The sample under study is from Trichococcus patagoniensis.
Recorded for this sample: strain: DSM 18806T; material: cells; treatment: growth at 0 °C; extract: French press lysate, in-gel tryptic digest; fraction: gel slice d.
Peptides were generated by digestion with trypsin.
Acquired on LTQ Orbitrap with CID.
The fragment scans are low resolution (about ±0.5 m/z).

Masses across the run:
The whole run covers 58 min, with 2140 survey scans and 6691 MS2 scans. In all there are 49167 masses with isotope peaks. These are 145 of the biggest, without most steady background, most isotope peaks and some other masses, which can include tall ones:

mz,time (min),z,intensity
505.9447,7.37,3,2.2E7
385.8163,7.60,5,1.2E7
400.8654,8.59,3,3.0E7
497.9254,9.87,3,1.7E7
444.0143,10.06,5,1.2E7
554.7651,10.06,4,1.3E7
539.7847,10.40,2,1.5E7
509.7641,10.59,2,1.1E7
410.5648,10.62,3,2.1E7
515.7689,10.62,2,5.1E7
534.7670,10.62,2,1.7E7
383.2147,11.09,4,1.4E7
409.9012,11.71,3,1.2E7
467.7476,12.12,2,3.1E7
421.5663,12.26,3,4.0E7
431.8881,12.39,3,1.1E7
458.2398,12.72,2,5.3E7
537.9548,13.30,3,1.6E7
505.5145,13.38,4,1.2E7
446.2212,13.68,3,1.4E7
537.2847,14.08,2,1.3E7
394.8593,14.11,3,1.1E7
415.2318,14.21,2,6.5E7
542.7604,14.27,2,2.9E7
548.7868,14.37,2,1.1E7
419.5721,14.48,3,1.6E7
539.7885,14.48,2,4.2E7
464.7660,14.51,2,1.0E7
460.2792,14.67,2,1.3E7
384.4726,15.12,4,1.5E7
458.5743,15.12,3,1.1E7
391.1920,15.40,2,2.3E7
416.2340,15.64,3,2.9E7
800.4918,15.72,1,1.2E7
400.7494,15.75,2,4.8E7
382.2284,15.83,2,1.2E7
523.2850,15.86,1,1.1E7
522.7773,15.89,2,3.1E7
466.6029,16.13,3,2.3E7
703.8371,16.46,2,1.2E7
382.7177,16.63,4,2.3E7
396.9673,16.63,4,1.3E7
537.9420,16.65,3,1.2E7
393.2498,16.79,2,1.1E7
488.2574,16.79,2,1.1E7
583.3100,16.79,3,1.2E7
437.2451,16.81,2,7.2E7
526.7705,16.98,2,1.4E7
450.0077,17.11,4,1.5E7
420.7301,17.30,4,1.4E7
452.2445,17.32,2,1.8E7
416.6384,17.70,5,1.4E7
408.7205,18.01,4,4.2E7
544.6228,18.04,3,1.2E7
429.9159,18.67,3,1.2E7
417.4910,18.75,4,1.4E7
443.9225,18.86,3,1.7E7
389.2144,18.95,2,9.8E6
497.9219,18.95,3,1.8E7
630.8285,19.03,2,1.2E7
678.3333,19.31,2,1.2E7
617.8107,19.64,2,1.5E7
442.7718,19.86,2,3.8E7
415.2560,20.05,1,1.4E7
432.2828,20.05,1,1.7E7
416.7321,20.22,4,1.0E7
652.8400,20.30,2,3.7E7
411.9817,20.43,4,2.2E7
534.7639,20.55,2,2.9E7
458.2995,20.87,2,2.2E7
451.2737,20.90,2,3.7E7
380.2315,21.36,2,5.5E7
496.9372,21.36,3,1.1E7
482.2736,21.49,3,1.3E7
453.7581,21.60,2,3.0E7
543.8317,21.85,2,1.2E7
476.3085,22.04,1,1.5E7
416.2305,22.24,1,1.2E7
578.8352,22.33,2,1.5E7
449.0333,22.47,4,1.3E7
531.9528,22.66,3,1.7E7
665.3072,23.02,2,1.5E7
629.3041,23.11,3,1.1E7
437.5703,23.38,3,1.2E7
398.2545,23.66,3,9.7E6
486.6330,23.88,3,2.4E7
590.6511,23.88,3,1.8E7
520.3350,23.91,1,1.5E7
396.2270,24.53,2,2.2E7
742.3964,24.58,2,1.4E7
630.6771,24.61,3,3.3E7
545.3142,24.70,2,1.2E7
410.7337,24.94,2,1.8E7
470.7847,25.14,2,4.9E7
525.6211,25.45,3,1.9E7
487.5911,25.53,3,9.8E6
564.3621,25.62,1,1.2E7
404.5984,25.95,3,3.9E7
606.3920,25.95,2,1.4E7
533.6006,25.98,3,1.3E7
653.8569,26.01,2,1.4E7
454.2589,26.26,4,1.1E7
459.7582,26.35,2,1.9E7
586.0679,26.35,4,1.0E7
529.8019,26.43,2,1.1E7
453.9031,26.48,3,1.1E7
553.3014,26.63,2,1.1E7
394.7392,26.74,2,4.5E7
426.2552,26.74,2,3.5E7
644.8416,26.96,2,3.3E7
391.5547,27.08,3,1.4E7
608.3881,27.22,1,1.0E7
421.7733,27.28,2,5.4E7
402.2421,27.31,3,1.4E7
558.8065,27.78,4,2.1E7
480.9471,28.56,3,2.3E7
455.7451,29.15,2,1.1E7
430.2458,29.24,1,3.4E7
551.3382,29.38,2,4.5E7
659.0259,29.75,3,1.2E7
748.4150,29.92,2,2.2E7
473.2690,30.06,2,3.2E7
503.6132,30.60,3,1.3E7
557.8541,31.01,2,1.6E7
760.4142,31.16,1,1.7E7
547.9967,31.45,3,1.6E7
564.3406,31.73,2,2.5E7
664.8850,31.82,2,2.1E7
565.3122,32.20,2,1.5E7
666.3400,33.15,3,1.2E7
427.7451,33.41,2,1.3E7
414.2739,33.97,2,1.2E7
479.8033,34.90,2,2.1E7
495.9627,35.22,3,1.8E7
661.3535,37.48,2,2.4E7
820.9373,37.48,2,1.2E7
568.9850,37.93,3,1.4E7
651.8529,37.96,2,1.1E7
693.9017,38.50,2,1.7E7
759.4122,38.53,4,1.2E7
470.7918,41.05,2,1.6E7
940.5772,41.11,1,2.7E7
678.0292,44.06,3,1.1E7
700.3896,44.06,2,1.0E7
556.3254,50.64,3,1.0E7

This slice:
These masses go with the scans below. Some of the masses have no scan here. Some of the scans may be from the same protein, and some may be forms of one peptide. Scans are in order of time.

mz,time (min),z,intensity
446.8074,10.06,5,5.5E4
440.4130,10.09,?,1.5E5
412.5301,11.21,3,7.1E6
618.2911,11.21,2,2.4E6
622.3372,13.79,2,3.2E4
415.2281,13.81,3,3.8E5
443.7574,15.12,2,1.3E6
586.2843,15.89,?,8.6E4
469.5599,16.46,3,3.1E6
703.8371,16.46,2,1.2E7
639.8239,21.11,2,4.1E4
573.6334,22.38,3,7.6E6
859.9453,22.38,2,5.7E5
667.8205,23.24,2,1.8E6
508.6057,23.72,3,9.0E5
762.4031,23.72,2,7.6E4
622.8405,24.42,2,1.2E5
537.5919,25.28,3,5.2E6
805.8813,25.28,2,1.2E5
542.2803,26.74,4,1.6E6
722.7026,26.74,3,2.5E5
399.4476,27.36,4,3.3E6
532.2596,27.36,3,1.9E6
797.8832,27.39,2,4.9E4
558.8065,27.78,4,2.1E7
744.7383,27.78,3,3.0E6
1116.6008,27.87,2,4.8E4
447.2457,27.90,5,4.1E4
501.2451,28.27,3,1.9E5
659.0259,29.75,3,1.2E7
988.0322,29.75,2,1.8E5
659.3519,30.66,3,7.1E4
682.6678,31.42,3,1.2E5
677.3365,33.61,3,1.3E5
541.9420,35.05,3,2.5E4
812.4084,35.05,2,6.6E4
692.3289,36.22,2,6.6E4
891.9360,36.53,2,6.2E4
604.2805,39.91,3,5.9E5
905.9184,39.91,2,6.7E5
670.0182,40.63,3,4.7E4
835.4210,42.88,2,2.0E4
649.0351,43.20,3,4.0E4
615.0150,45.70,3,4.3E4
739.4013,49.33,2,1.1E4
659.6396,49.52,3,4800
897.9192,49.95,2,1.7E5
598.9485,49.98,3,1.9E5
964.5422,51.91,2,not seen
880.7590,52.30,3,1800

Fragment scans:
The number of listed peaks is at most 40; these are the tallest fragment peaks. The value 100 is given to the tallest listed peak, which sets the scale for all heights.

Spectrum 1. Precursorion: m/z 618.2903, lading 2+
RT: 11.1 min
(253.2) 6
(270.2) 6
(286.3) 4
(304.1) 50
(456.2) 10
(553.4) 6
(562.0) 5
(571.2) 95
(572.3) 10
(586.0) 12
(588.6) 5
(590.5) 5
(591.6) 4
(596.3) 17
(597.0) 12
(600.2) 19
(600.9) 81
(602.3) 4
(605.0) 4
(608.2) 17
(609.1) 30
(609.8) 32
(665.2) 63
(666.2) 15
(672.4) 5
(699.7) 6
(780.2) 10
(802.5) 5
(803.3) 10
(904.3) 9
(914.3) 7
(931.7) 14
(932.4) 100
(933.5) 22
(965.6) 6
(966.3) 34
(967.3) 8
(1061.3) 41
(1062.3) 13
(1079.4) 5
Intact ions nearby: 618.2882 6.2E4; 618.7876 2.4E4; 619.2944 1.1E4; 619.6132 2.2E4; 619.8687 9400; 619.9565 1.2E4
Assignments:
- 253.2: b2-NH3
- 270.2: b2
- 304.1: y2
- 456.2: b4
- 571.2: b5
- 572.3: b5 isotope
- 609.1: precursor-H2O^2
- 665.2: y5
- 666.2: y5 isotope
- 672.4: b6
- 780.2: y6
- 803.3: b7
- 904.3: a8
- 914.3: b8-H2O
- 932.4: b8
- 933.5: b8 isotope
- 966.3: y8
- 967.3: y8 isotope
- 1061.3: b9
- 1062.3: b9 isotope
Best hit: LRGEDTMEER (confidence 99%)
Protein: Small ribosomal subunit protein uS7 (rpsG, A0A2T5IPA7)

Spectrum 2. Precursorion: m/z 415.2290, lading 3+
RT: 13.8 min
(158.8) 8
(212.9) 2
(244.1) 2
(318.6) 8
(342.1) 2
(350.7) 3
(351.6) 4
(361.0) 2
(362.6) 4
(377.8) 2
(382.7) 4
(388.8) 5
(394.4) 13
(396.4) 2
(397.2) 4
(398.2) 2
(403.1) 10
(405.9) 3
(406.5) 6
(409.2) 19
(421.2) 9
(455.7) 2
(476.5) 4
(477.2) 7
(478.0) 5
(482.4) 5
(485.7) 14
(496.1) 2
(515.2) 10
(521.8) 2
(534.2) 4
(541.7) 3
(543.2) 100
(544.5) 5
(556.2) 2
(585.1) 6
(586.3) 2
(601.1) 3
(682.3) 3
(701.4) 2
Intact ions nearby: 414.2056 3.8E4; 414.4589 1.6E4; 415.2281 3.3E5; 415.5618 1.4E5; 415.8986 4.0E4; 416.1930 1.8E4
Assignments:
- 350.7: b7^2
- 377.8: y6^2
- 403.1: b4
- 409.2: precursor-H2O^3
- 421.2: y7^2
- 485.7: y8^2
- 543.2: y9^2
- 544.5: y4
- 682.3: b7-H2O
Best hit: GTDESPIIKQR (confidence 99%)
Protein: Guanylate kinase (gmk, A0A2T5IRI4)

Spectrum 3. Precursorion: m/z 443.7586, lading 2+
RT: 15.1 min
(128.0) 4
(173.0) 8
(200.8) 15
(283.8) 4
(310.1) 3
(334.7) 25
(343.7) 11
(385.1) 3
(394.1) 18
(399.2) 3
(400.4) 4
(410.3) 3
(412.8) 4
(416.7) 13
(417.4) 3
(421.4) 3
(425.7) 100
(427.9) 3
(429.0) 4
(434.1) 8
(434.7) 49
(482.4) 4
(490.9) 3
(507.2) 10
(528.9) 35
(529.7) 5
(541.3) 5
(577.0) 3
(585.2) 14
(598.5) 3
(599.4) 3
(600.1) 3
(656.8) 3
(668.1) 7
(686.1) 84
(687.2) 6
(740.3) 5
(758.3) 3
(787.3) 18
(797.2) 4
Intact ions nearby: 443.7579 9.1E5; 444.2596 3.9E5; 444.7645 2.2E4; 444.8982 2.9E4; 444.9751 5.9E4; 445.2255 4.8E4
Assignments:
- 173.0: a2
- 200.8: b2
- 310.1: y2
- 334.7: y5-H2O^2
- 343.7: y5^2
- 394.1: y6^2
- 434.7: precursor-H2O^2
- 585.2: y4
- 668.1: y5-H2O
- 686.1: y5
- 687.2: y5 isotope
- 740.3: b6
- 787.3: y6
Best hit: VTTFKYK (confidence 80%)
Protein: Large ribosomal subunit protein bL21 (rplU, A0A2T5IR67), if the peptide is right

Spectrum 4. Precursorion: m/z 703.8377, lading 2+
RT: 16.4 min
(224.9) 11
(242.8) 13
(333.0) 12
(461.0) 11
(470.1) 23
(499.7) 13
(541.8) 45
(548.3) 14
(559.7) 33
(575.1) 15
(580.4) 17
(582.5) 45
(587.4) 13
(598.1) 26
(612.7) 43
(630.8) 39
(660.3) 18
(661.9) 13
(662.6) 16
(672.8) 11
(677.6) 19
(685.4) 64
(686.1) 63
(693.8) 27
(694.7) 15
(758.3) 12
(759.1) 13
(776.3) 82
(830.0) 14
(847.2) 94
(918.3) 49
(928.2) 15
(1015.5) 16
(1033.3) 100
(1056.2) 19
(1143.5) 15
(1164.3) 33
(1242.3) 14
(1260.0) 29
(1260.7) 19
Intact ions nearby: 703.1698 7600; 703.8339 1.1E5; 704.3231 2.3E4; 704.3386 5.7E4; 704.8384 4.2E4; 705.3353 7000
Assignments:
- 224.9: b2-H2O
- 242.8: b2
- 333.0: y3
- 461.0: y5 or a4
- 548.3: y6
- 582.5: y12^2
- 759.1: y8-NH3
- 776.3: y8
- 847.2: y9
- 918.3: y10
- 928.2: b9-H2O
- 1033.3: y11
- 1056.2: b11-H2O
- 1164.3: y12
- 1242.3: b13-H2O
Best hit: EIMDAANNSGASVK (confidence 99%)
Protein: Small ribosomal subunit protein uS7 (rpsG, A0A2T5IPA7)

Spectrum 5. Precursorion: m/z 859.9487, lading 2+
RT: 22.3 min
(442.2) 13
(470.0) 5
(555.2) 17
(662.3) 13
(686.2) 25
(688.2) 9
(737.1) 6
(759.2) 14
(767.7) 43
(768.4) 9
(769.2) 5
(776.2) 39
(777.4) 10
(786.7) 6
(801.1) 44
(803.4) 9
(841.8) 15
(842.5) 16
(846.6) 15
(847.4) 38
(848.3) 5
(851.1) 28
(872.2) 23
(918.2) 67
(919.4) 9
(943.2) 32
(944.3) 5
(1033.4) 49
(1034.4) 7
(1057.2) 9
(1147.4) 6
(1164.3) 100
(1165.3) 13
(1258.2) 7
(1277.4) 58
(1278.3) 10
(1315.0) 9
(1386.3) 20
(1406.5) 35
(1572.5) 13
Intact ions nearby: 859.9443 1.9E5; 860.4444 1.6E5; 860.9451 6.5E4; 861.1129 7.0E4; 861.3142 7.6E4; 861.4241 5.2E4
Against scan 4, this peptide measures about 312.22 Da heavier. Recurring here: scan 4's y8, y9, y10, y11 and y12. Shifted by that mass: that scan's b2 to 555.2 (b5 here).
Assignments:
- 442.2: b4
- 555.2: b5
- 662.3: y7
- 686.2: b6
- 737.1: b15^2
- 767.7: y15^2
- 776.2: y8
- 786.7: b16^2
- 801.1: b7
- 803.4: y16^2
- 847.4: y9
- 848.3: y9 isotope
- 872.2: b8
- 918.2: y10
- 943.2: b9
- 944.3: b9 isotope
- 1033.4: y11
- 1034.4: y11 isotope
- 1057.2: b10
- 1147.4: y12-NH3
- 1164.3: y12
- 1165.3: y12 isotope
- 1258.2: b12
- 1277.4: y13
- 1278.3: y13 isotope
- 1386.3: b14
- 1406.5: y14
- 1572.5: b16
Best hit: LAKEIMDAANNSGASVK (confidence 99%)
Protein: Small ribosomal subunit protein uS7 (rpsG, A0A2T5IPA7)

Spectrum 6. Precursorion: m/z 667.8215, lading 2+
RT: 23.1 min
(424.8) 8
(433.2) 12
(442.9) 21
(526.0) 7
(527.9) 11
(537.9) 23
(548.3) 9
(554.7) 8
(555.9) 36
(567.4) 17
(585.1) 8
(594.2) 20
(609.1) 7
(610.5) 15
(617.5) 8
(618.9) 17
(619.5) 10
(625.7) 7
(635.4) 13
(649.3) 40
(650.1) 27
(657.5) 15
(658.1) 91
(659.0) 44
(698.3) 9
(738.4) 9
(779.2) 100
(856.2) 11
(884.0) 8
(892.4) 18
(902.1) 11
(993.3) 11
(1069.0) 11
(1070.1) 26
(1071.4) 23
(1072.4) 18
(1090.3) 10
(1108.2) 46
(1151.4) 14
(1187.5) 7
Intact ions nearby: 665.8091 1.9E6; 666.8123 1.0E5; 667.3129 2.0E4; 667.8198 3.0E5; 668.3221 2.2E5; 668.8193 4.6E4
Assignments:
- 433.2: y3
- 442.9: b4
- 554.7: y9^2
- 555.9: b5
- 594.2: b10^2
- 618.9: y5
- 779.2: y6
- 884.0: b8-H2O
- 892.4: y7
- 902.1: b8
- 993.3: y8
- 1090.3: y9-H2O
- 1108.2: y9
- 1187.5: b10
Best hit: ILDTIC(cam)ADERE (confidence 99%)
Protein: Guanylate kinase (gmk, A0A2T5IRI4)

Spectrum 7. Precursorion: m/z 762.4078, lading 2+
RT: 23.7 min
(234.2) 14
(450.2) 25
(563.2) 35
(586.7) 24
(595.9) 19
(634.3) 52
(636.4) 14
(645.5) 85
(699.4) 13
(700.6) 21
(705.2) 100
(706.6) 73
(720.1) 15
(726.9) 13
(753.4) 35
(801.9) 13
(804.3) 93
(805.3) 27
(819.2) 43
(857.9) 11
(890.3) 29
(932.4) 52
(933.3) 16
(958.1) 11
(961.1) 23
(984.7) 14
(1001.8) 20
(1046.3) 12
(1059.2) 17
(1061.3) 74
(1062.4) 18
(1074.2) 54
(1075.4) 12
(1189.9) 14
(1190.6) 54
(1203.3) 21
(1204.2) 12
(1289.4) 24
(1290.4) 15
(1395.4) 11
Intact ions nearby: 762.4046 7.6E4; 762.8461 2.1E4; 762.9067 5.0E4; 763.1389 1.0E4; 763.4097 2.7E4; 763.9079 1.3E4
Assignments:
- 234.2: y2
- 450.2: y4
- 563.2: y5
- 586.7: y11-H2O^2
- 595.9: y11^2
- 634.3: y6
- 645.5: y12^2
- 705.2: y7
- 720.1: b6
- 726.9: y13^2
- 753.4: precursor-H2O^2
- 804.3: y8
- 805.3: y8 isotope
- 819.2: b7
- 890.3: b8
- 932.4: y9
- 933.3: y9 isotope
- 961.1: b9
- 1061.3: y10
- 1062.4: y10 isotope
- 1074.2: b10
- 1190.6: y11
- 1203.3: b11
- 1204.2: b11 isotope
- 1289.4: y12
Best hit: AYVEEKVAAIESSK (confidence 99%)
Protein: CarD family transcriptional regulator (C8U37_11287, A0A2T5IJ16)

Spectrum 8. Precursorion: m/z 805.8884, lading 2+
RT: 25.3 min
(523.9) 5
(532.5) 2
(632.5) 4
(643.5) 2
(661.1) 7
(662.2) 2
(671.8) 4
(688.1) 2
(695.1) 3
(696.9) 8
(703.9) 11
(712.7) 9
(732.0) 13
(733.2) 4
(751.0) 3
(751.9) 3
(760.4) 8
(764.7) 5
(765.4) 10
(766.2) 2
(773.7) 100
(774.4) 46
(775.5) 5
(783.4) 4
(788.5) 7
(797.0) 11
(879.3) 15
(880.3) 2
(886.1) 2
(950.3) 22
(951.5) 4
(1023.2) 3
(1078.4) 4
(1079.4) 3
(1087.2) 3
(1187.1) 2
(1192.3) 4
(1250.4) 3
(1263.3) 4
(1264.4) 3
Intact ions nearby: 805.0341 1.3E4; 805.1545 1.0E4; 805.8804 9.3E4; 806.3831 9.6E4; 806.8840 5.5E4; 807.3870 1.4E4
Assignments:
- 523.9: y3
- 696.9: y11^2
- 703.9: b12^2 or a7
- 732.0: b7 or y5
- 879.3: y6 or b8
- 950.3: y7 or b9
- 1078.4: y8
- 1087.2: b10
- 1192.3: y9
- 1250.4: b11
- 1263.3: y10
- 1264.4: y10 isotope
Best hit: M(ox)AEANKAFAHYRW (confidence 99%)
Protein: Small ribosomal subunit protein uS7 (rpsG, A0A2T5IPA7)

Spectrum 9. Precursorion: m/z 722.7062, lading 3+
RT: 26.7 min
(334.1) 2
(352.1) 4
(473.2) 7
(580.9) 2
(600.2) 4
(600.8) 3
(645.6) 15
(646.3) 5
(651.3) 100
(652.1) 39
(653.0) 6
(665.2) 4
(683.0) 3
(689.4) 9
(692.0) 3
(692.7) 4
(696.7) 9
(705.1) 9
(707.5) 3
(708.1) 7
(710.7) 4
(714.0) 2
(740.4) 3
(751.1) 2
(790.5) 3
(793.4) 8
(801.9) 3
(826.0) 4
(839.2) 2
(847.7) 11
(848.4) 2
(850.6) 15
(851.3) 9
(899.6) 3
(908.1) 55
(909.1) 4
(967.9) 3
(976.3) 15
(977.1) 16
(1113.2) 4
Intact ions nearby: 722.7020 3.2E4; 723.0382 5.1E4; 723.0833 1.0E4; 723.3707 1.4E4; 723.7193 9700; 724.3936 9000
Assignments:
- 473.2: y4
- 651.3: y17^3
- 689.4: y18^3
- 793.4: y14^2
- 847.7: b15^2
- 850.6: y15^2
- 908.1: y16^2
- 976.3: y17^2
Best hit: TLHDNGLSEQVRLDDINAR (confidence 90%)
Protein: ATP phosphoribosyltransferase (hisG, A0A2T5IDA8)

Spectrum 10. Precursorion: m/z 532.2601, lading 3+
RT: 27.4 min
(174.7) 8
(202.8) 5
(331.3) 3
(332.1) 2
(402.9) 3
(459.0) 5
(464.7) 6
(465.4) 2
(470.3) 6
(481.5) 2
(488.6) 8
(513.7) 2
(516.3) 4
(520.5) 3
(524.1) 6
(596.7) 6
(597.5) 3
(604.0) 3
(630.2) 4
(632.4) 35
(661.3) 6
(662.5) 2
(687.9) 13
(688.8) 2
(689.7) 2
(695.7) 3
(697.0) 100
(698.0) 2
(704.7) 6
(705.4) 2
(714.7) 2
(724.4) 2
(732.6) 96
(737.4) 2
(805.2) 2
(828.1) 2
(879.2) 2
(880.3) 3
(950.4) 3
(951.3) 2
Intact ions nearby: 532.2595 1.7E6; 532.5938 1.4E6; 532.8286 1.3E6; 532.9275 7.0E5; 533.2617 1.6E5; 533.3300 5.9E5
Assignments:
- 202.8: b2
- 402.9: b4
- 488.6: y12^3
- 524.1: y3
- 596.7: y9^2
- 632.4: y10^2
- 661.3: y4
- 687.9: y11-H2O^2
- 695.7: b12^2
- 697.0: y11^2
- 732.6: y12^2
- 950.4: y7
- 951.3: y7 isotope
Best hit: MAEANKAFAHYRW (confidence 99%)
Protein: Small ribosomal subunit protein uS7 (rpsG, A0A2T5IPA7)

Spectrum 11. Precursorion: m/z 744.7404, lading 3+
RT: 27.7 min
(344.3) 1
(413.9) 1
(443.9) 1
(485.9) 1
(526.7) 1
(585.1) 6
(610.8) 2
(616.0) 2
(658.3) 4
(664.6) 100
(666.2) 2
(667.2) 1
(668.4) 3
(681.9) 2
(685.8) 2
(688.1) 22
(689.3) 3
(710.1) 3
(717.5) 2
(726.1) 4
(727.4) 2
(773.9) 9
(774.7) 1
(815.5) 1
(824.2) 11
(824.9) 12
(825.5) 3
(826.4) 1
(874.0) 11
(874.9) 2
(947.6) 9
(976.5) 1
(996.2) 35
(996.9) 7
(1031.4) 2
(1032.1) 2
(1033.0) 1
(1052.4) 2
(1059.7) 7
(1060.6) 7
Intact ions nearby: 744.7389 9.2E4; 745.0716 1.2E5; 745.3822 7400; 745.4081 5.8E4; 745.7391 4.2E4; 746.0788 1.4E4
Assignments:
- 664.6: y19^3
- 668.4: b7-H2O
- 688.1: y20^3
- 710.1: y13^2
- 717.5: y6
- 773.9: y15^2
- 824.9: y16^2
- 874.0: y17^2
- 947.6: y18^2
- 996.2: y19^2
- 1031.4: y20^2
Best hit: IGAPFVTGASVEGTVEKQGKEK (confidence 90%)
Protein: Large ribosomal subunit protein bL21 (rplU, A0A2T5IR67)

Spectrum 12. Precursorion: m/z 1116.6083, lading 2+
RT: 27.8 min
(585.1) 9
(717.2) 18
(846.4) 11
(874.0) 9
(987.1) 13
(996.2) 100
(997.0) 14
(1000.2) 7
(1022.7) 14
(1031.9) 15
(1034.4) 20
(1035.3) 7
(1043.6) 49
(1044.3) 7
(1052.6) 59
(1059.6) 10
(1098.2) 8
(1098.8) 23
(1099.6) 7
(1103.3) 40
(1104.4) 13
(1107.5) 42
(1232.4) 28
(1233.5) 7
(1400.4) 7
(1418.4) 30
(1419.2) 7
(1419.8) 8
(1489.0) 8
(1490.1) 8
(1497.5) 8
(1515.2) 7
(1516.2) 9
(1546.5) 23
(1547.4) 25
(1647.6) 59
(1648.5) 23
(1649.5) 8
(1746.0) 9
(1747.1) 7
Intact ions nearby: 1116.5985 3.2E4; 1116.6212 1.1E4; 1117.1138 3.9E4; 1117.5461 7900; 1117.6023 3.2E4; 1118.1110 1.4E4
Same neutral mass as scan 11, in a different charge state and at about the same time. The peaks in common include scan 11's y6, y17^2 and y19^2.
Assignments:
- 585.1: b6
- 717.2: y6
- 846.4: y7
- 874.0: y17^2
- 996.2: y19^2
- 1000.2: b11
- 1034.4: b21-H2O^2
- 1043.6: b21^2
- 1103.3: y10
- 1104.4: y10 isotope
- 1107.5: precursor-H2O^2
- 1232.4: y11
- 1233.5: y11 isotope
- 1400.4: y13-H2O
- 1418.4: y13
- 1497.5: b16-H2O
- 1546.5: y15
- 1547.4: y15 isotope
- 1647.6: y16
- 1648.5: y16 isotope
Best hit: IGAPFVTGASVEGTVEKQGKEK (confidence 99%)
Protein: Large ribosomal subunit protein bL21 (rplU, A0A2T5IR67)

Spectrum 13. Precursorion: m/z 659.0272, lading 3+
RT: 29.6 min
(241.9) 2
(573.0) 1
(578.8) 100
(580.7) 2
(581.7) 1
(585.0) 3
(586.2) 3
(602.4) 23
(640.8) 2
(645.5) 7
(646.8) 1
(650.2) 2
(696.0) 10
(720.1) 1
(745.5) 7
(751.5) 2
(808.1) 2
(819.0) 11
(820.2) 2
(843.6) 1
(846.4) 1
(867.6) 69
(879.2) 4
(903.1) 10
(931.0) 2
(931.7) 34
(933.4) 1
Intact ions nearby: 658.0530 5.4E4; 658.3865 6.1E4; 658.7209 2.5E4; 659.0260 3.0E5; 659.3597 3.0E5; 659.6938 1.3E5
Compared with scan 11, this peptide measures about 257.14 Da lighter. Shifted by that mass, divided by the ion's charge: scan 11's y15^2 to 645.5 (y13^2 here), y16^2 to 696.0 (y14^2 here), y17^2 to 745.5 (y15^2 here), y18^2 to 819.0 (y16^2 here), y19^2 to 867.6 (y17^2 here).
Assignments:
- 241.9: b3
- 578.8: y17^3
- 602.4: y18^3
- 645.5: y13^2
- 696.0: y14^2
- 745.5: y15^2
- 819.0: y16^2
- 867.6: y17^2
- 903.1: y18^2
- 931.7: y19^2
Best hit: IGAPFVTGASVEGTVEKQGK (confidence 90%)
Protein: Large ribosomal subunit protein bL21 (rplU, A0A2T5IR67)

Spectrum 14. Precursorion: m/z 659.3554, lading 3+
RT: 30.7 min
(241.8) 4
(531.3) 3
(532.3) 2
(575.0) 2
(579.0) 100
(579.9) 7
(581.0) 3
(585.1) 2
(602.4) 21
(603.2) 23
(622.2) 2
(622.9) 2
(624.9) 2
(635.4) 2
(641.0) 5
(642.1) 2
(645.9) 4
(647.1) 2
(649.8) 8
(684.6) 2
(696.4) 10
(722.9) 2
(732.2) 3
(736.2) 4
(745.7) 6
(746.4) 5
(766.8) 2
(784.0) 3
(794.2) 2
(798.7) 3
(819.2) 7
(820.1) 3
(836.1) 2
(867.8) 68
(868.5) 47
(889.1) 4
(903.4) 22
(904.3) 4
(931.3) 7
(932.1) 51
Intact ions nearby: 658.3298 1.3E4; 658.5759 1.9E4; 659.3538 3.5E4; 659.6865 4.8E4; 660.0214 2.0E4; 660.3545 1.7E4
Compared with scan 13, the neutral mass is about 0.98 Da heavier. Shared peaks include that scan's y13^2, y14^2, y17^2, y17^3, y18^2 and y19^2.
Assignments:
- 579.0: y17^3
- 645.9: y13^2
- 696.4: y14^2
- 867.8: y17^2
- 903.4: y18^2
- 932.1: y19^2
Best hit: IGAPFVTGASVEGTVEKQ(deam)GK (confidence 70%)
Protein: Large ribosomal subunit protein bL21 (rplU, A0A2T5IR67), if the peptide is right

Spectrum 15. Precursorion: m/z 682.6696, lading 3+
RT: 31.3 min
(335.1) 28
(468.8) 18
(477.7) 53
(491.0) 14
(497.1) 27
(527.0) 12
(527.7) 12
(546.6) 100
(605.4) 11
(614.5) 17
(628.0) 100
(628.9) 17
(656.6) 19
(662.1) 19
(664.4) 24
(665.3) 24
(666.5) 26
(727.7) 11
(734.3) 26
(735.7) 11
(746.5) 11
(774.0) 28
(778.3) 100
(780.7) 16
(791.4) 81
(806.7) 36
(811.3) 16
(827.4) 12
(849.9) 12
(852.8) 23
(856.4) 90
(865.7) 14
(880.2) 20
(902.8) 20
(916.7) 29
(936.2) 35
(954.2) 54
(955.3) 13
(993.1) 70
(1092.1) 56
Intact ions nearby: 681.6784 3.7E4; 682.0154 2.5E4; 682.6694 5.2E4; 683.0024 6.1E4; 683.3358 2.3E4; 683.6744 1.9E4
Assignments:
- 335.1: y2
- 477.7: y8^2
- 491.0: y4
- 497.1: b8^2
- 527.0: y9^2
- 546.6: b9^2
- 628.0: b10^2
- 656.6: b11^2
- 734.3: y6
- 778.3: b13^2
- 791.4: y7
- 806.7: b14^2
- 856.4: b15^2
- 880.2: b7
- 936.2: b16^2
- 954.2: y8
- 955.3: y8 isotope
Best hit: M(ox)YKVNDLIVYGNEGVC(cam)R (confidence 99%)
Protein: CarD family transcriptional regulator (C8U37_11287, A0A2T5IJ16)

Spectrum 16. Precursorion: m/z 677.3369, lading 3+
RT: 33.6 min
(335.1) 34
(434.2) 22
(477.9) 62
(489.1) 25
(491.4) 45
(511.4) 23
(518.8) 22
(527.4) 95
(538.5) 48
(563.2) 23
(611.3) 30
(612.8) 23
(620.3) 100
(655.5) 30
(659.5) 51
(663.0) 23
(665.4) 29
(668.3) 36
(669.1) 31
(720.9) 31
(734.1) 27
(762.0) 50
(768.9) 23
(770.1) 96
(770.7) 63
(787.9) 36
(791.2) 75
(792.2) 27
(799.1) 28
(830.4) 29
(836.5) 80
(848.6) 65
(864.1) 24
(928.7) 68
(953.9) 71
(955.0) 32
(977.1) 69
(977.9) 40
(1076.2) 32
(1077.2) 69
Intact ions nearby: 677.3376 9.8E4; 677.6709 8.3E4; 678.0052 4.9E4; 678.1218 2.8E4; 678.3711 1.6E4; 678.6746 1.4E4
Relative to scan 15, the neutral mass is about 16.00 Da lighter. Recurring here: scan 15's y2, y4, y6, y7, y8^2 and y9^2. Moved by the same mass, divided by the ion's charge: that scan's b7 to 864.1, b8^2 to 489.1, b9^2 to 538.5, b13^2 to 770.1, b14^2 to 799.1.
Assignments:
- 335.1: y2
- 434.2: y3
- 477.9: y8^2
- 489.1: b8^2
- 491.4: y4
- 527.4: y9^2
- 538.5: b9^2
- 620.3: b10^2 or y5
- 734.1: y6
- 770.1: b13^2
- 791.2: y7
- 792.2: y7 isotope
- 799.1: b14^2
- 848.6: b15^2
- 864.1: b7
- 928.7: b16^2
Best hit: MYKVNDLIVYGNEGVC(cam)R (confidence 99%)
Protein: CarD family transcriptional regulator (C8U37_11287, A0A2T5IJ16)

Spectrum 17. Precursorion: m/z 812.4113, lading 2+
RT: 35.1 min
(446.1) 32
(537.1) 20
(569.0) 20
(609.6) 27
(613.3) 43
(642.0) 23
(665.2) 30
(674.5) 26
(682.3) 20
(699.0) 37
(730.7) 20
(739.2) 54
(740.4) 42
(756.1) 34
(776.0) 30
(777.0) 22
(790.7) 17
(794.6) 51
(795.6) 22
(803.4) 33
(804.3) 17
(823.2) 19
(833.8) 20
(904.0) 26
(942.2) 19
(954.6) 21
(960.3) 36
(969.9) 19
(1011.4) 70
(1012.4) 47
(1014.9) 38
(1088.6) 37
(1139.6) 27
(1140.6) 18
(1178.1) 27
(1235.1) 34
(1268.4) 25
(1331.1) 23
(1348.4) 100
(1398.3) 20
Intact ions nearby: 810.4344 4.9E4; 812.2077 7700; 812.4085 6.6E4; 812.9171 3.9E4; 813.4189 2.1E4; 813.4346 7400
Assignments:
- 446.1: y4
- 613.3: b5
- 756.1: y13^2
- 803.4: precursor-H2O^2
- 823.2: y7
- 954.6: y8
- 1011.4: y9
- 1012.4: y9 isotope
- 1139.6: y10
- 1140.6: y10 isotope
- 1268.4: y11
Best hit: ILEEQGMDVYSLAR (confidence 99%)
Protein: Xanthine phosphoribosyltransferase (xpt, A0A2T5IRA1)

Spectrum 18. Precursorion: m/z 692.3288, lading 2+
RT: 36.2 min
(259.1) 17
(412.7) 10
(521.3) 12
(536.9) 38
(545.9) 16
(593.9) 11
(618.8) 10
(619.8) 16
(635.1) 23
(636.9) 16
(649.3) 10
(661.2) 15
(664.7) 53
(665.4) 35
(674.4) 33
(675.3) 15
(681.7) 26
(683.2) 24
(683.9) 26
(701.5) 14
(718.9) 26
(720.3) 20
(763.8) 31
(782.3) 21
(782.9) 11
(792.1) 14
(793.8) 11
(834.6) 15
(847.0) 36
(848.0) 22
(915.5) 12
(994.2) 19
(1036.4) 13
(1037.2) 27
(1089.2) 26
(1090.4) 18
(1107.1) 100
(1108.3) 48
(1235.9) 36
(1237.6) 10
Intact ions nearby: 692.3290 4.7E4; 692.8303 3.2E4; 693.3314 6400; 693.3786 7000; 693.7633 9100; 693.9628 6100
Assignments:
- 536.9: y4
- 619.8: b6
- 683.2: precursor-H2O^2
- 718.9: b7
- 847.0: b8
- 848.0: b8 isotope
- 994.2: b9
- 1036.4: y9
- 1089.2: b10-H2O
- 1090.4: b10-H2O isotope
- 1107.1: b10
Best hit: AFENGTVQFIEE (confidence 99%)
Protein: Xanthine phosphoribosyltransferase (xpt, A0A2T5IRA1)

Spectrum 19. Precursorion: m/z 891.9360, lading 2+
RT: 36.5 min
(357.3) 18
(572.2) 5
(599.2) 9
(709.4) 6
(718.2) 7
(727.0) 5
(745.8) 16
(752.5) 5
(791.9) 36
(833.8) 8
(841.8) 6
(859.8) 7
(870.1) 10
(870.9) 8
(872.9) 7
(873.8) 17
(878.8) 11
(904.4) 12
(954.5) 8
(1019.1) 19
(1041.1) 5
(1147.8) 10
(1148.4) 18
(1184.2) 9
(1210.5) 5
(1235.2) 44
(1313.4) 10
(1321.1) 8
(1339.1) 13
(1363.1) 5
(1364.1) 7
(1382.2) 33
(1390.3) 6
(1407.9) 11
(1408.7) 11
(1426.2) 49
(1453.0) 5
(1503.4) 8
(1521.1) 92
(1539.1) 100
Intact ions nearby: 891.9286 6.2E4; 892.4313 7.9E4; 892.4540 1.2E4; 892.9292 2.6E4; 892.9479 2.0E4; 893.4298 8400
Assignments:
- 357.3: y3
- 599.2: y5
- 718.2: y13-H2O^2
- 727.0: y13^2
- 791.9: y14^2
- 904.4: y8
- 1019.1: b10-H2O or y9
- 1148.4: y10
- 1184.2: b11
- 1235.2: y11
- 1313.4: b12
- 1382.2: y12
- 1426.2: b13
Best hit: SIEAM(ox)SEDGTFELLPK (confidence 99%)
Protein: Small ribosomal subunit protein uS2 (rpsB, A0A2T5IKB4)

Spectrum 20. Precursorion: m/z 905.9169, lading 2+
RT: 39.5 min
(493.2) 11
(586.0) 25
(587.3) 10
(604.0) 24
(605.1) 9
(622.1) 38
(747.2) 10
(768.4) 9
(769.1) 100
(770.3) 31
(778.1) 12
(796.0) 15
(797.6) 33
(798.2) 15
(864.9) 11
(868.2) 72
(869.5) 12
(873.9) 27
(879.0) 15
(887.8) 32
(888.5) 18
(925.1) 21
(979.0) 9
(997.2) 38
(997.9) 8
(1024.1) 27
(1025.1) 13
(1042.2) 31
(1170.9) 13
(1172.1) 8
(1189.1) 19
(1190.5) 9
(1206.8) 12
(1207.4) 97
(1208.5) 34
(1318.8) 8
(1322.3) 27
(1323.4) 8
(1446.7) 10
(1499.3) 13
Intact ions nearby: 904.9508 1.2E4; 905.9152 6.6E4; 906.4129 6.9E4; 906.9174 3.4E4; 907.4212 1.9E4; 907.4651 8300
Assignments:
- 493.2: y4
- 586.0: b6-H2O
- 604.0: b6
- 605.1: b6 isotope
- 622.1: y5
- 747.2: y13^2
- 769.1: y6
- 770.3: y6 isotope
- 796.0: b8-H2O
- 797.6: y14^2
- 868.2: y7
- 925.1: b9-H2O
- 997.2: y8
- 1042.2: b10
- 1207.4: y10
- 1208.5: y10 isotope
- 1322.3: y11
- 1323.4: y11 isotope
Best hit: ESTGNDPLEVFEQAM(ox)K (confidence 99%)
Protein: Small ribosomal subunit protein uS7 (rpsG, A0A2T5IPA7)

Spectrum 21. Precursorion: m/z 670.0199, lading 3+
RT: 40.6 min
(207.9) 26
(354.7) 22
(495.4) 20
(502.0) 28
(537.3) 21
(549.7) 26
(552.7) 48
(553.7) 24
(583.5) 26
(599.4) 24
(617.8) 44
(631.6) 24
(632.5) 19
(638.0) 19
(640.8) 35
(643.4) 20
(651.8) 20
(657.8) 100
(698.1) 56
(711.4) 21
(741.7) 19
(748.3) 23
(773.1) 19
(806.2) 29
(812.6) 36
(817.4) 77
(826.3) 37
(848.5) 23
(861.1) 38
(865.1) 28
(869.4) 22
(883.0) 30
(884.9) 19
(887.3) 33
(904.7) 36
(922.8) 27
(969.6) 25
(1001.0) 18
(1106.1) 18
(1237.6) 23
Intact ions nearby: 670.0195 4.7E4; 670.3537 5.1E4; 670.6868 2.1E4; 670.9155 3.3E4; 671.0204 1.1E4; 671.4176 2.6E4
Assignments:
- 495.4: b9^2
- 552.7: b10^2
- 599.4: y5
- 817.4: b15-H2O^2
- 826.3: b15^2
- 883.0: b16^2
- 904.7: y8
Best hit: LKSIEAMSEDGTFELLPK (confidence 90%)
Protein: Small ribosomal subunit protein uS2 (rpsB, A0A2T5IKB4)

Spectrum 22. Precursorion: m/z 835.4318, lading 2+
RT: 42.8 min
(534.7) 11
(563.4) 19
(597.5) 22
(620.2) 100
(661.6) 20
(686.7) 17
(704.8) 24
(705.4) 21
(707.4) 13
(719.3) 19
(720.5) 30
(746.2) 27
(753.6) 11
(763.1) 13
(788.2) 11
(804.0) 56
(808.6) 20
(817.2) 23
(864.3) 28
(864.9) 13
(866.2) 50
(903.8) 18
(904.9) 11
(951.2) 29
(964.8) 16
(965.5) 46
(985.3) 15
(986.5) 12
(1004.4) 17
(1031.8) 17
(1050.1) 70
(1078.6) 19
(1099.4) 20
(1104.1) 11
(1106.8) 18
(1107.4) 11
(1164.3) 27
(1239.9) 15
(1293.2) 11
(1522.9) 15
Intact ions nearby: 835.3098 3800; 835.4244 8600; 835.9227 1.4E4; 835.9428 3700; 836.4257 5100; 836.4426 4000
Assignments:
- 563.4: y5
- 620.2: y6
- 705.4: b6
- 719.3: y7
- 866.2: y8
- 965.5: y9
- 1078.6: y10
- 1107.4: b10
Best hit: VTFDEIVFVGGEETK (confidence 99%)
Protein: Large ribosomal subunit protein bL21 (rplU, A0A2T5IR67)

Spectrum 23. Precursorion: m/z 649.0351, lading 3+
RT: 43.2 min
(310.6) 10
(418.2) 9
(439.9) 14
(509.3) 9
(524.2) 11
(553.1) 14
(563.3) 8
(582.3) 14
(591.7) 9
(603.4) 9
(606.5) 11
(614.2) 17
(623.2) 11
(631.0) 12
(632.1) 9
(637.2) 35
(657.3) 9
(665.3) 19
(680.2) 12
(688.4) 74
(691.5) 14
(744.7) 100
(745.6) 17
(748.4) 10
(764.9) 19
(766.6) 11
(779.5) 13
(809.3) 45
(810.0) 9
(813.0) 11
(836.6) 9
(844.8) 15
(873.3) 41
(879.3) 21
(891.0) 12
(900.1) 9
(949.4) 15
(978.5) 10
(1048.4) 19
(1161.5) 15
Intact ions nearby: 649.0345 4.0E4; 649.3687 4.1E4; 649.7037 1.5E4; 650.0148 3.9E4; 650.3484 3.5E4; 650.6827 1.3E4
Assignments:
- 509.3: y4
- 606.5: y18^3
- 637.2: y5
- 688.4: y13^2
- 744.7: y14^2
- 748.4: y6-H2O
- 766.6: y6
- 809.3: y15^2
- 844.8: y16^2
- 873.3: y17^2
- 879.3: y7
- 891.0: b18-H2O^2
- 900.1: b18^2 or y18-H2O^2
- 978.5: y8
Best hit: QAGAEIAGVGIVIEKSFQK (confidence 99%)
Protein: Xanthine phosphoribosyltransferase (xpt, A0A2T5IRA1)

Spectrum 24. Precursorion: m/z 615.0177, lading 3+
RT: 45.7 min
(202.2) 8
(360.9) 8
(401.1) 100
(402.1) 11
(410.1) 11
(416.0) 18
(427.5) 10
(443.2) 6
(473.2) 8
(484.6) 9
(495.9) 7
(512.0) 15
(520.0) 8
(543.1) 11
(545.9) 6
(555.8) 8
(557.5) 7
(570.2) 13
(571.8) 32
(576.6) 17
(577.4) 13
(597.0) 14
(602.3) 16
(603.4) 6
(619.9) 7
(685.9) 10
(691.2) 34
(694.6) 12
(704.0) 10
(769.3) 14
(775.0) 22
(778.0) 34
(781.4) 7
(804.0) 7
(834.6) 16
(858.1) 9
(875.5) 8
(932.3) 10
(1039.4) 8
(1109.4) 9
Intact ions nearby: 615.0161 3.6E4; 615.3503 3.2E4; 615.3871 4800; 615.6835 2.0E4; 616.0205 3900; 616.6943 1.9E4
Assignments:
- 473.2: y4
- 484.6: b8^2
- 557.5: b4
- 602.3: y5-H2O
- 603.4: y5-H2O isotope
- 685.9: b12^2
- 691.2: y6
- 778.0: b14^2
- 781.4: b6-NH3
- 858.1: y15^2
- 875.5: y8
- 932.3: y9
- 1039.4: b9
Best hit: KIEWLQIGAIAM(ox)QGLR (confidence 99%)
Protein: PTS system mannose-specific IIC component (C8U37_10882, A0A2T5IL07)

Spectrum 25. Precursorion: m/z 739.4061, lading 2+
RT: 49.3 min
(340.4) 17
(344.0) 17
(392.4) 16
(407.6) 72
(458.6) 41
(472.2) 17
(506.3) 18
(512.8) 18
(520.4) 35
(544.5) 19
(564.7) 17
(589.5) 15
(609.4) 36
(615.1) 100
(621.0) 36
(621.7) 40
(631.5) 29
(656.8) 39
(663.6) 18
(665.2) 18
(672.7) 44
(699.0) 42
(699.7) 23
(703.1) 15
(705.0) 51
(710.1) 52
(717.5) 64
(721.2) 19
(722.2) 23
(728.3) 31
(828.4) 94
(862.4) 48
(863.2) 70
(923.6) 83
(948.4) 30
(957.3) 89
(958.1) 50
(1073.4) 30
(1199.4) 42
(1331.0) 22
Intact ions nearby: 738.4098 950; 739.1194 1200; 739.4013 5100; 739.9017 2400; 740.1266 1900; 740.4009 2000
Assignments:
- 615.1: y5
- 621.0: a5
- 728.3: y6
- 863.2: b7
- 957.3: y8
- 958.1: y8 isotope
- 1073.4: b9-NH3
- 1199.4: y10
Best hit: YDEIQTIINQLK (confidence 90%)
Protein: ATP phosphoribosyltransferase (hisG, A0A2T5IDA8)

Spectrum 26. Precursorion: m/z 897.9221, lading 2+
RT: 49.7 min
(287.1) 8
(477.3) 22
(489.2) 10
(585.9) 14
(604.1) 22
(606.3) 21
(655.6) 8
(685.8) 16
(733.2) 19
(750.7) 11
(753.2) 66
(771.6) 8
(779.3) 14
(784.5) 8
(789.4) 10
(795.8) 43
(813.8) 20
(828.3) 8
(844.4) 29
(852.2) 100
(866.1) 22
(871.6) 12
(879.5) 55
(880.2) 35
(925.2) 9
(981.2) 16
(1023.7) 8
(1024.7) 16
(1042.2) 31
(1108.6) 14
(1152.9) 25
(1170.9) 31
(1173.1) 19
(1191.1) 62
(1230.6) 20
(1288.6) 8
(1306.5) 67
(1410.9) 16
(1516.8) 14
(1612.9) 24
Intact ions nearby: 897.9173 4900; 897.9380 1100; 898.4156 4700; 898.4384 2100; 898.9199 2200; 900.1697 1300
Relative to scan 20, this peptide measures about 15.99 Da lighter. Shared peaks include scan 20's b6 and b10. Moved by the same mass: scan 20's y4 to 477.3, y5 to 606.3, y6 to 753.2, y7 to 852.2, y8 to 981.2.
Assignments:
- 477.3: y4
- 489.2: b5
- 585.9: b6-H2O
- 604.1: b6
- 606.3: y5
- 753.2: y6
- 852.2: y7
- 925.2: b9-H2O
- 981.2: y8
- 1042.2: b10
- 1191.1: y10
- 1288.6: y11-H2O
- 1306.5: y11
Best hit: ESTGNDPLEVFEQAMK (confidence 99%)
Protein: Small ribosomal subunit protein uS7 (rpsG, A0A2T5IPA7)

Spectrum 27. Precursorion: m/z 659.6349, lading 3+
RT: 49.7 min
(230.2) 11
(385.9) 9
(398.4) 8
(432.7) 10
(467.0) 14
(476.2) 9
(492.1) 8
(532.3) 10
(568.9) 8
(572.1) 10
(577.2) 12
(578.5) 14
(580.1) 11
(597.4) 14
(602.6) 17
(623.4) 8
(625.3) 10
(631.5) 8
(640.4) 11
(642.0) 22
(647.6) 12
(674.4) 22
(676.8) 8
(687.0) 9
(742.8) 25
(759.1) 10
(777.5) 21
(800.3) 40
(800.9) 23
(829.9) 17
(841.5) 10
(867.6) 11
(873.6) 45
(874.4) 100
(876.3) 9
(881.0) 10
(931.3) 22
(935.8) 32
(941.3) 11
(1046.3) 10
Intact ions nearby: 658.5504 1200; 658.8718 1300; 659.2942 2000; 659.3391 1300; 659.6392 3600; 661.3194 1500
Assignments: -
Best hit: unidentified

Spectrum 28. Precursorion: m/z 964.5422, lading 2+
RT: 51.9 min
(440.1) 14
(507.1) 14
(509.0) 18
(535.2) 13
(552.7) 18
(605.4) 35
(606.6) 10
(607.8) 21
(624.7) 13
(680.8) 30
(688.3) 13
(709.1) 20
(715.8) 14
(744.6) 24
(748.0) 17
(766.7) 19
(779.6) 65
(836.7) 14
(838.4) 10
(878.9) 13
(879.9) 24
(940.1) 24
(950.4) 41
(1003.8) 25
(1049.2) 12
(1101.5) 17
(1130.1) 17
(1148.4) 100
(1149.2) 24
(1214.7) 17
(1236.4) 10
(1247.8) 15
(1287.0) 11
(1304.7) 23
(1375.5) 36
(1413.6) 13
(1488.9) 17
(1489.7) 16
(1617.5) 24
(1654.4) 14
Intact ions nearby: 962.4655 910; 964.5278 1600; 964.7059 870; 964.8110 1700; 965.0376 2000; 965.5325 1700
Assignments:
- 440.1: b5
- 509.0: y4
- 535.2: b6-H2O
- 624.7: y11^2
- 688.3: y13^2
- 950.4: b11
- 1148.4: y10
- 1149.2: y10 isotope
- 1247.8: y11
- 1304.7: y12
- 1375.5: y13
- 1488.9: y14
Best hit: (pyro)-QAGAEIAGVGIVIEKSFQK (confidence 99%)
Protein: Xanthine phosphoribosyltransferase (xpt, A0A2T5IRA1)

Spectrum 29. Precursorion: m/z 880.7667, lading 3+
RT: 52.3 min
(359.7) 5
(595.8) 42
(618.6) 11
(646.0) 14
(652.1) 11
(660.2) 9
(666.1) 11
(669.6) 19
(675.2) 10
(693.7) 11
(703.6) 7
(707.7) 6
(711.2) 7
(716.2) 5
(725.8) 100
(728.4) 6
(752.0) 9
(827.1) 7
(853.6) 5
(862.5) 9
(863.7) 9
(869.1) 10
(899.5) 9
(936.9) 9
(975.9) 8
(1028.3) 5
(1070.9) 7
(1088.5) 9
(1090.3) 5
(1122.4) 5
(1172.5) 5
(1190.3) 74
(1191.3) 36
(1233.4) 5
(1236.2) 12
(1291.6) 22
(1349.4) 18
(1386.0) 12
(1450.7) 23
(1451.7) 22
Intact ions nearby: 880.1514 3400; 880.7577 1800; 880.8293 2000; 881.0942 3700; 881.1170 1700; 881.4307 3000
Assignments:
- 595.8: y10^2
- 618.6: b10^2
- 646.0: y11^2
- 666.1: b11-H2O^2
- 675.2: b11^2
- 693.7: y12-H2O^2
- 725.8: b12^2
- 1172.5: y10-H2O
- 1190.3: y10
- 1191.3: y10 isotope
- 1233.4: b21^2
- 1236.2: b10
- 1291.6: y11
- 1349.4: b11
- 1450.7: b12
- 1451.7: b12 isotope
Best hit: ERM(ox)PEGIFIFLTPPDM(ox)TELESR (confidence 60%)
Protein: Guanylate kinase (gmk, A0A2T5IRI4), if the peptide is right

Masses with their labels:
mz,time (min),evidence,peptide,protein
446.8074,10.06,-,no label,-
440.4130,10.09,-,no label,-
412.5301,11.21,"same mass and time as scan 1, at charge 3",LRGEDTMEER,rpsG
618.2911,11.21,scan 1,LRGEDTMEER,rpsG
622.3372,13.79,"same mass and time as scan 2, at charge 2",GTDESPIIKQR,gmk
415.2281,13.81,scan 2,GTDESPIIKQR,gmk
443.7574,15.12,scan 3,VTTFKYK (uncertain),"rplU, if the peptide is right"
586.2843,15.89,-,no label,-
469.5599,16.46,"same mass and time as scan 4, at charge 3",EIMDAANNSGASVK,rpsG
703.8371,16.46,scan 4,EIMDAANNSGASVK,rpsG
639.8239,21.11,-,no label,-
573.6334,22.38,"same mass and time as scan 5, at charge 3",LAKEIMDAANNSGASVK,rpsG
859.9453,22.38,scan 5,LAKEIMDAANNSGASVK,rpsG
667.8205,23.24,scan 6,ILDTIC(cam)ADERE,gmk
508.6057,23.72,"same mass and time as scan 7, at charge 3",AYVEEKVAAIESSK,CarD family transcriptional regulator (A0A2T5IJ16)
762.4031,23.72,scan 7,AYVEEKVAAIESSK,CarD family transcriptional regulator (A0A2T5IJ16)
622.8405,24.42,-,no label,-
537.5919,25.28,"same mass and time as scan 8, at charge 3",M(ox)AEANKAFAHYRW,rpsG
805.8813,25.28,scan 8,M(ox)AEANKAFAHYRW,rpsG
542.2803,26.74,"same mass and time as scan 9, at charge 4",TLHDNGLSEQVRLDDINAR,hisG
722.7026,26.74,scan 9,TLHDNGLSEQVRLDDINAR,hisG
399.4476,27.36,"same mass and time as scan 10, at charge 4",MAEANKAFAHYRW,rpsG
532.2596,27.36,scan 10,MAEANKAFAHYRW,rpsG
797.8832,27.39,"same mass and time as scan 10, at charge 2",MAEANKAFAHYRW,rpsG
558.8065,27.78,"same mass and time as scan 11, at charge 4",IGAPFVTGASVEGTVEKQGKEK,rplU
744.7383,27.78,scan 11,IGAPFVTGASVEGTVEKQGKEK,rplU
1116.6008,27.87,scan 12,IGAPFVTGASVEGTVEKQGKEK,rplU
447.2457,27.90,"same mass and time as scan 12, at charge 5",IGAPFVTGASVEGTVEKQGKEK,rplU
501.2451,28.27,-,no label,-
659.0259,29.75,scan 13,IGAPFVTGASVEGTVEKQGK,rplU
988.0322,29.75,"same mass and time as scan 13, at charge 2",IGAPFVTGASVEGTVEKQGK,rplU
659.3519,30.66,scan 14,IGAPFVTGASVEGTVEKQ(deam)GK (uncertain),"rplU, if the peptide is right"
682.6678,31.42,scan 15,M(ox)YKVNDLIVYGNEGVC(cam)R,CarD family transcriptional regulator (A0A2T5IJ16)
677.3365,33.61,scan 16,MYKVNDLIVYGNEGVC(cam)R,CarD family transcriptional regulator (A0A2T5IJ16)
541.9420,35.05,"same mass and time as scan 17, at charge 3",ILEEQGMDVYSLAR,xpt
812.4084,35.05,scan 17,ILEEQGMDVYSLAR,xpt
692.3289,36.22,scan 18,AFENGTVQFIEE,xpt
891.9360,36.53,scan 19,SIEAM(ox)SEDGTFELLPK,rpsB
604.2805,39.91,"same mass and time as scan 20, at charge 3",ESTGNDPLEVFEQAM(ox)K,rpsG
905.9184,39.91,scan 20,ESTGNDPLEVFEQAM(ox)K,rpsG
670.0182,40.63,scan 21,LKSIEAMSEDGTFELLPK,rpsB
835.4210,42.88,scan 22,VTFDEIVFVGGEETK,rplU
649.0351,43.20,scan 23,QAGAEIAGVGIVIEKSFQK,xpt
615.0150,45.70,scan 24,KIEWLQIGAIAM(ox)QGLR,PTS system mannose-specific IIC component (A0A2T5IL07)
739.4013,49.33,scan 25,YDEIQTIINQLK,hisG
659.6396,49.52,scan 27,no label,-
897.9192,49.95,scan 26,ESTGNDPLEVFEQAMK,rpsG
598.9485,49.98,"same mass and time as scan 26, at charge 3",ESTGNDPLEVFEQAMK,rpsG
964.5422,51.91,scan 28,(pyro)-QAGAEIAGVGIVIEKSFQK,xpt
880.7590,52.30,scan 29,ERM(ox)PEGIFIFLTPPDM(ox)TELESR (uncertain),"gmk, if the peptide is right"

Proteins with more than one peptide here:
- Scans 1, 4, 5, 8, 10, 20 and 26: 5 peptides of Small ribosomal subunit protein uS7 (rpsG, A0A2T5IPA7). These scans cover residues 52-67, 110-136 and 144-156 of its 156 residues.
- Scans 2 and 6: 2 peptides of Guanylate kinase (gmk, A0A2T5IRI4). These scans cover residues 139-149 and 193-203 of its 203 residues. Scan 29 may belong here too.
- Scans 7, 15 and 16: 2 peptides of CarD family transcriptional regulator (C8U37_11287, A0A2T5IJ16). These scans cover residues 1-17 and 157-170 of its 170 residues.
- Scans 9 and 25: 2 peptides of ATP phosphoribosyltransferase (hisG, A0A2T5IDA8). These scans cover residues 157-175 and 187-198 of its 205 residues.
- Scans 11, 12, 13 and 22: 3 peptides of Large ribosomal subunit protein bL21 (rplU, A0A2T5IR67). These scans cover residues 33-69 of its 102 residues. Scans 3 and 14 may belong here too.
- Scans 17, 18, 23 and 28: 3 peptides of Xanthine phosphoribosyltransferase (xpt, A0A2T5IRA1). These scans cover residues 142-160, 164-177 and 180-191 of its 191 residues.
- Scans 19 and 21: 2 peptides of Small ribosomal subunit protein uS2 (rpsB, A0A2T5IKB4). These scans cover residues 114-131 of its 261 residues.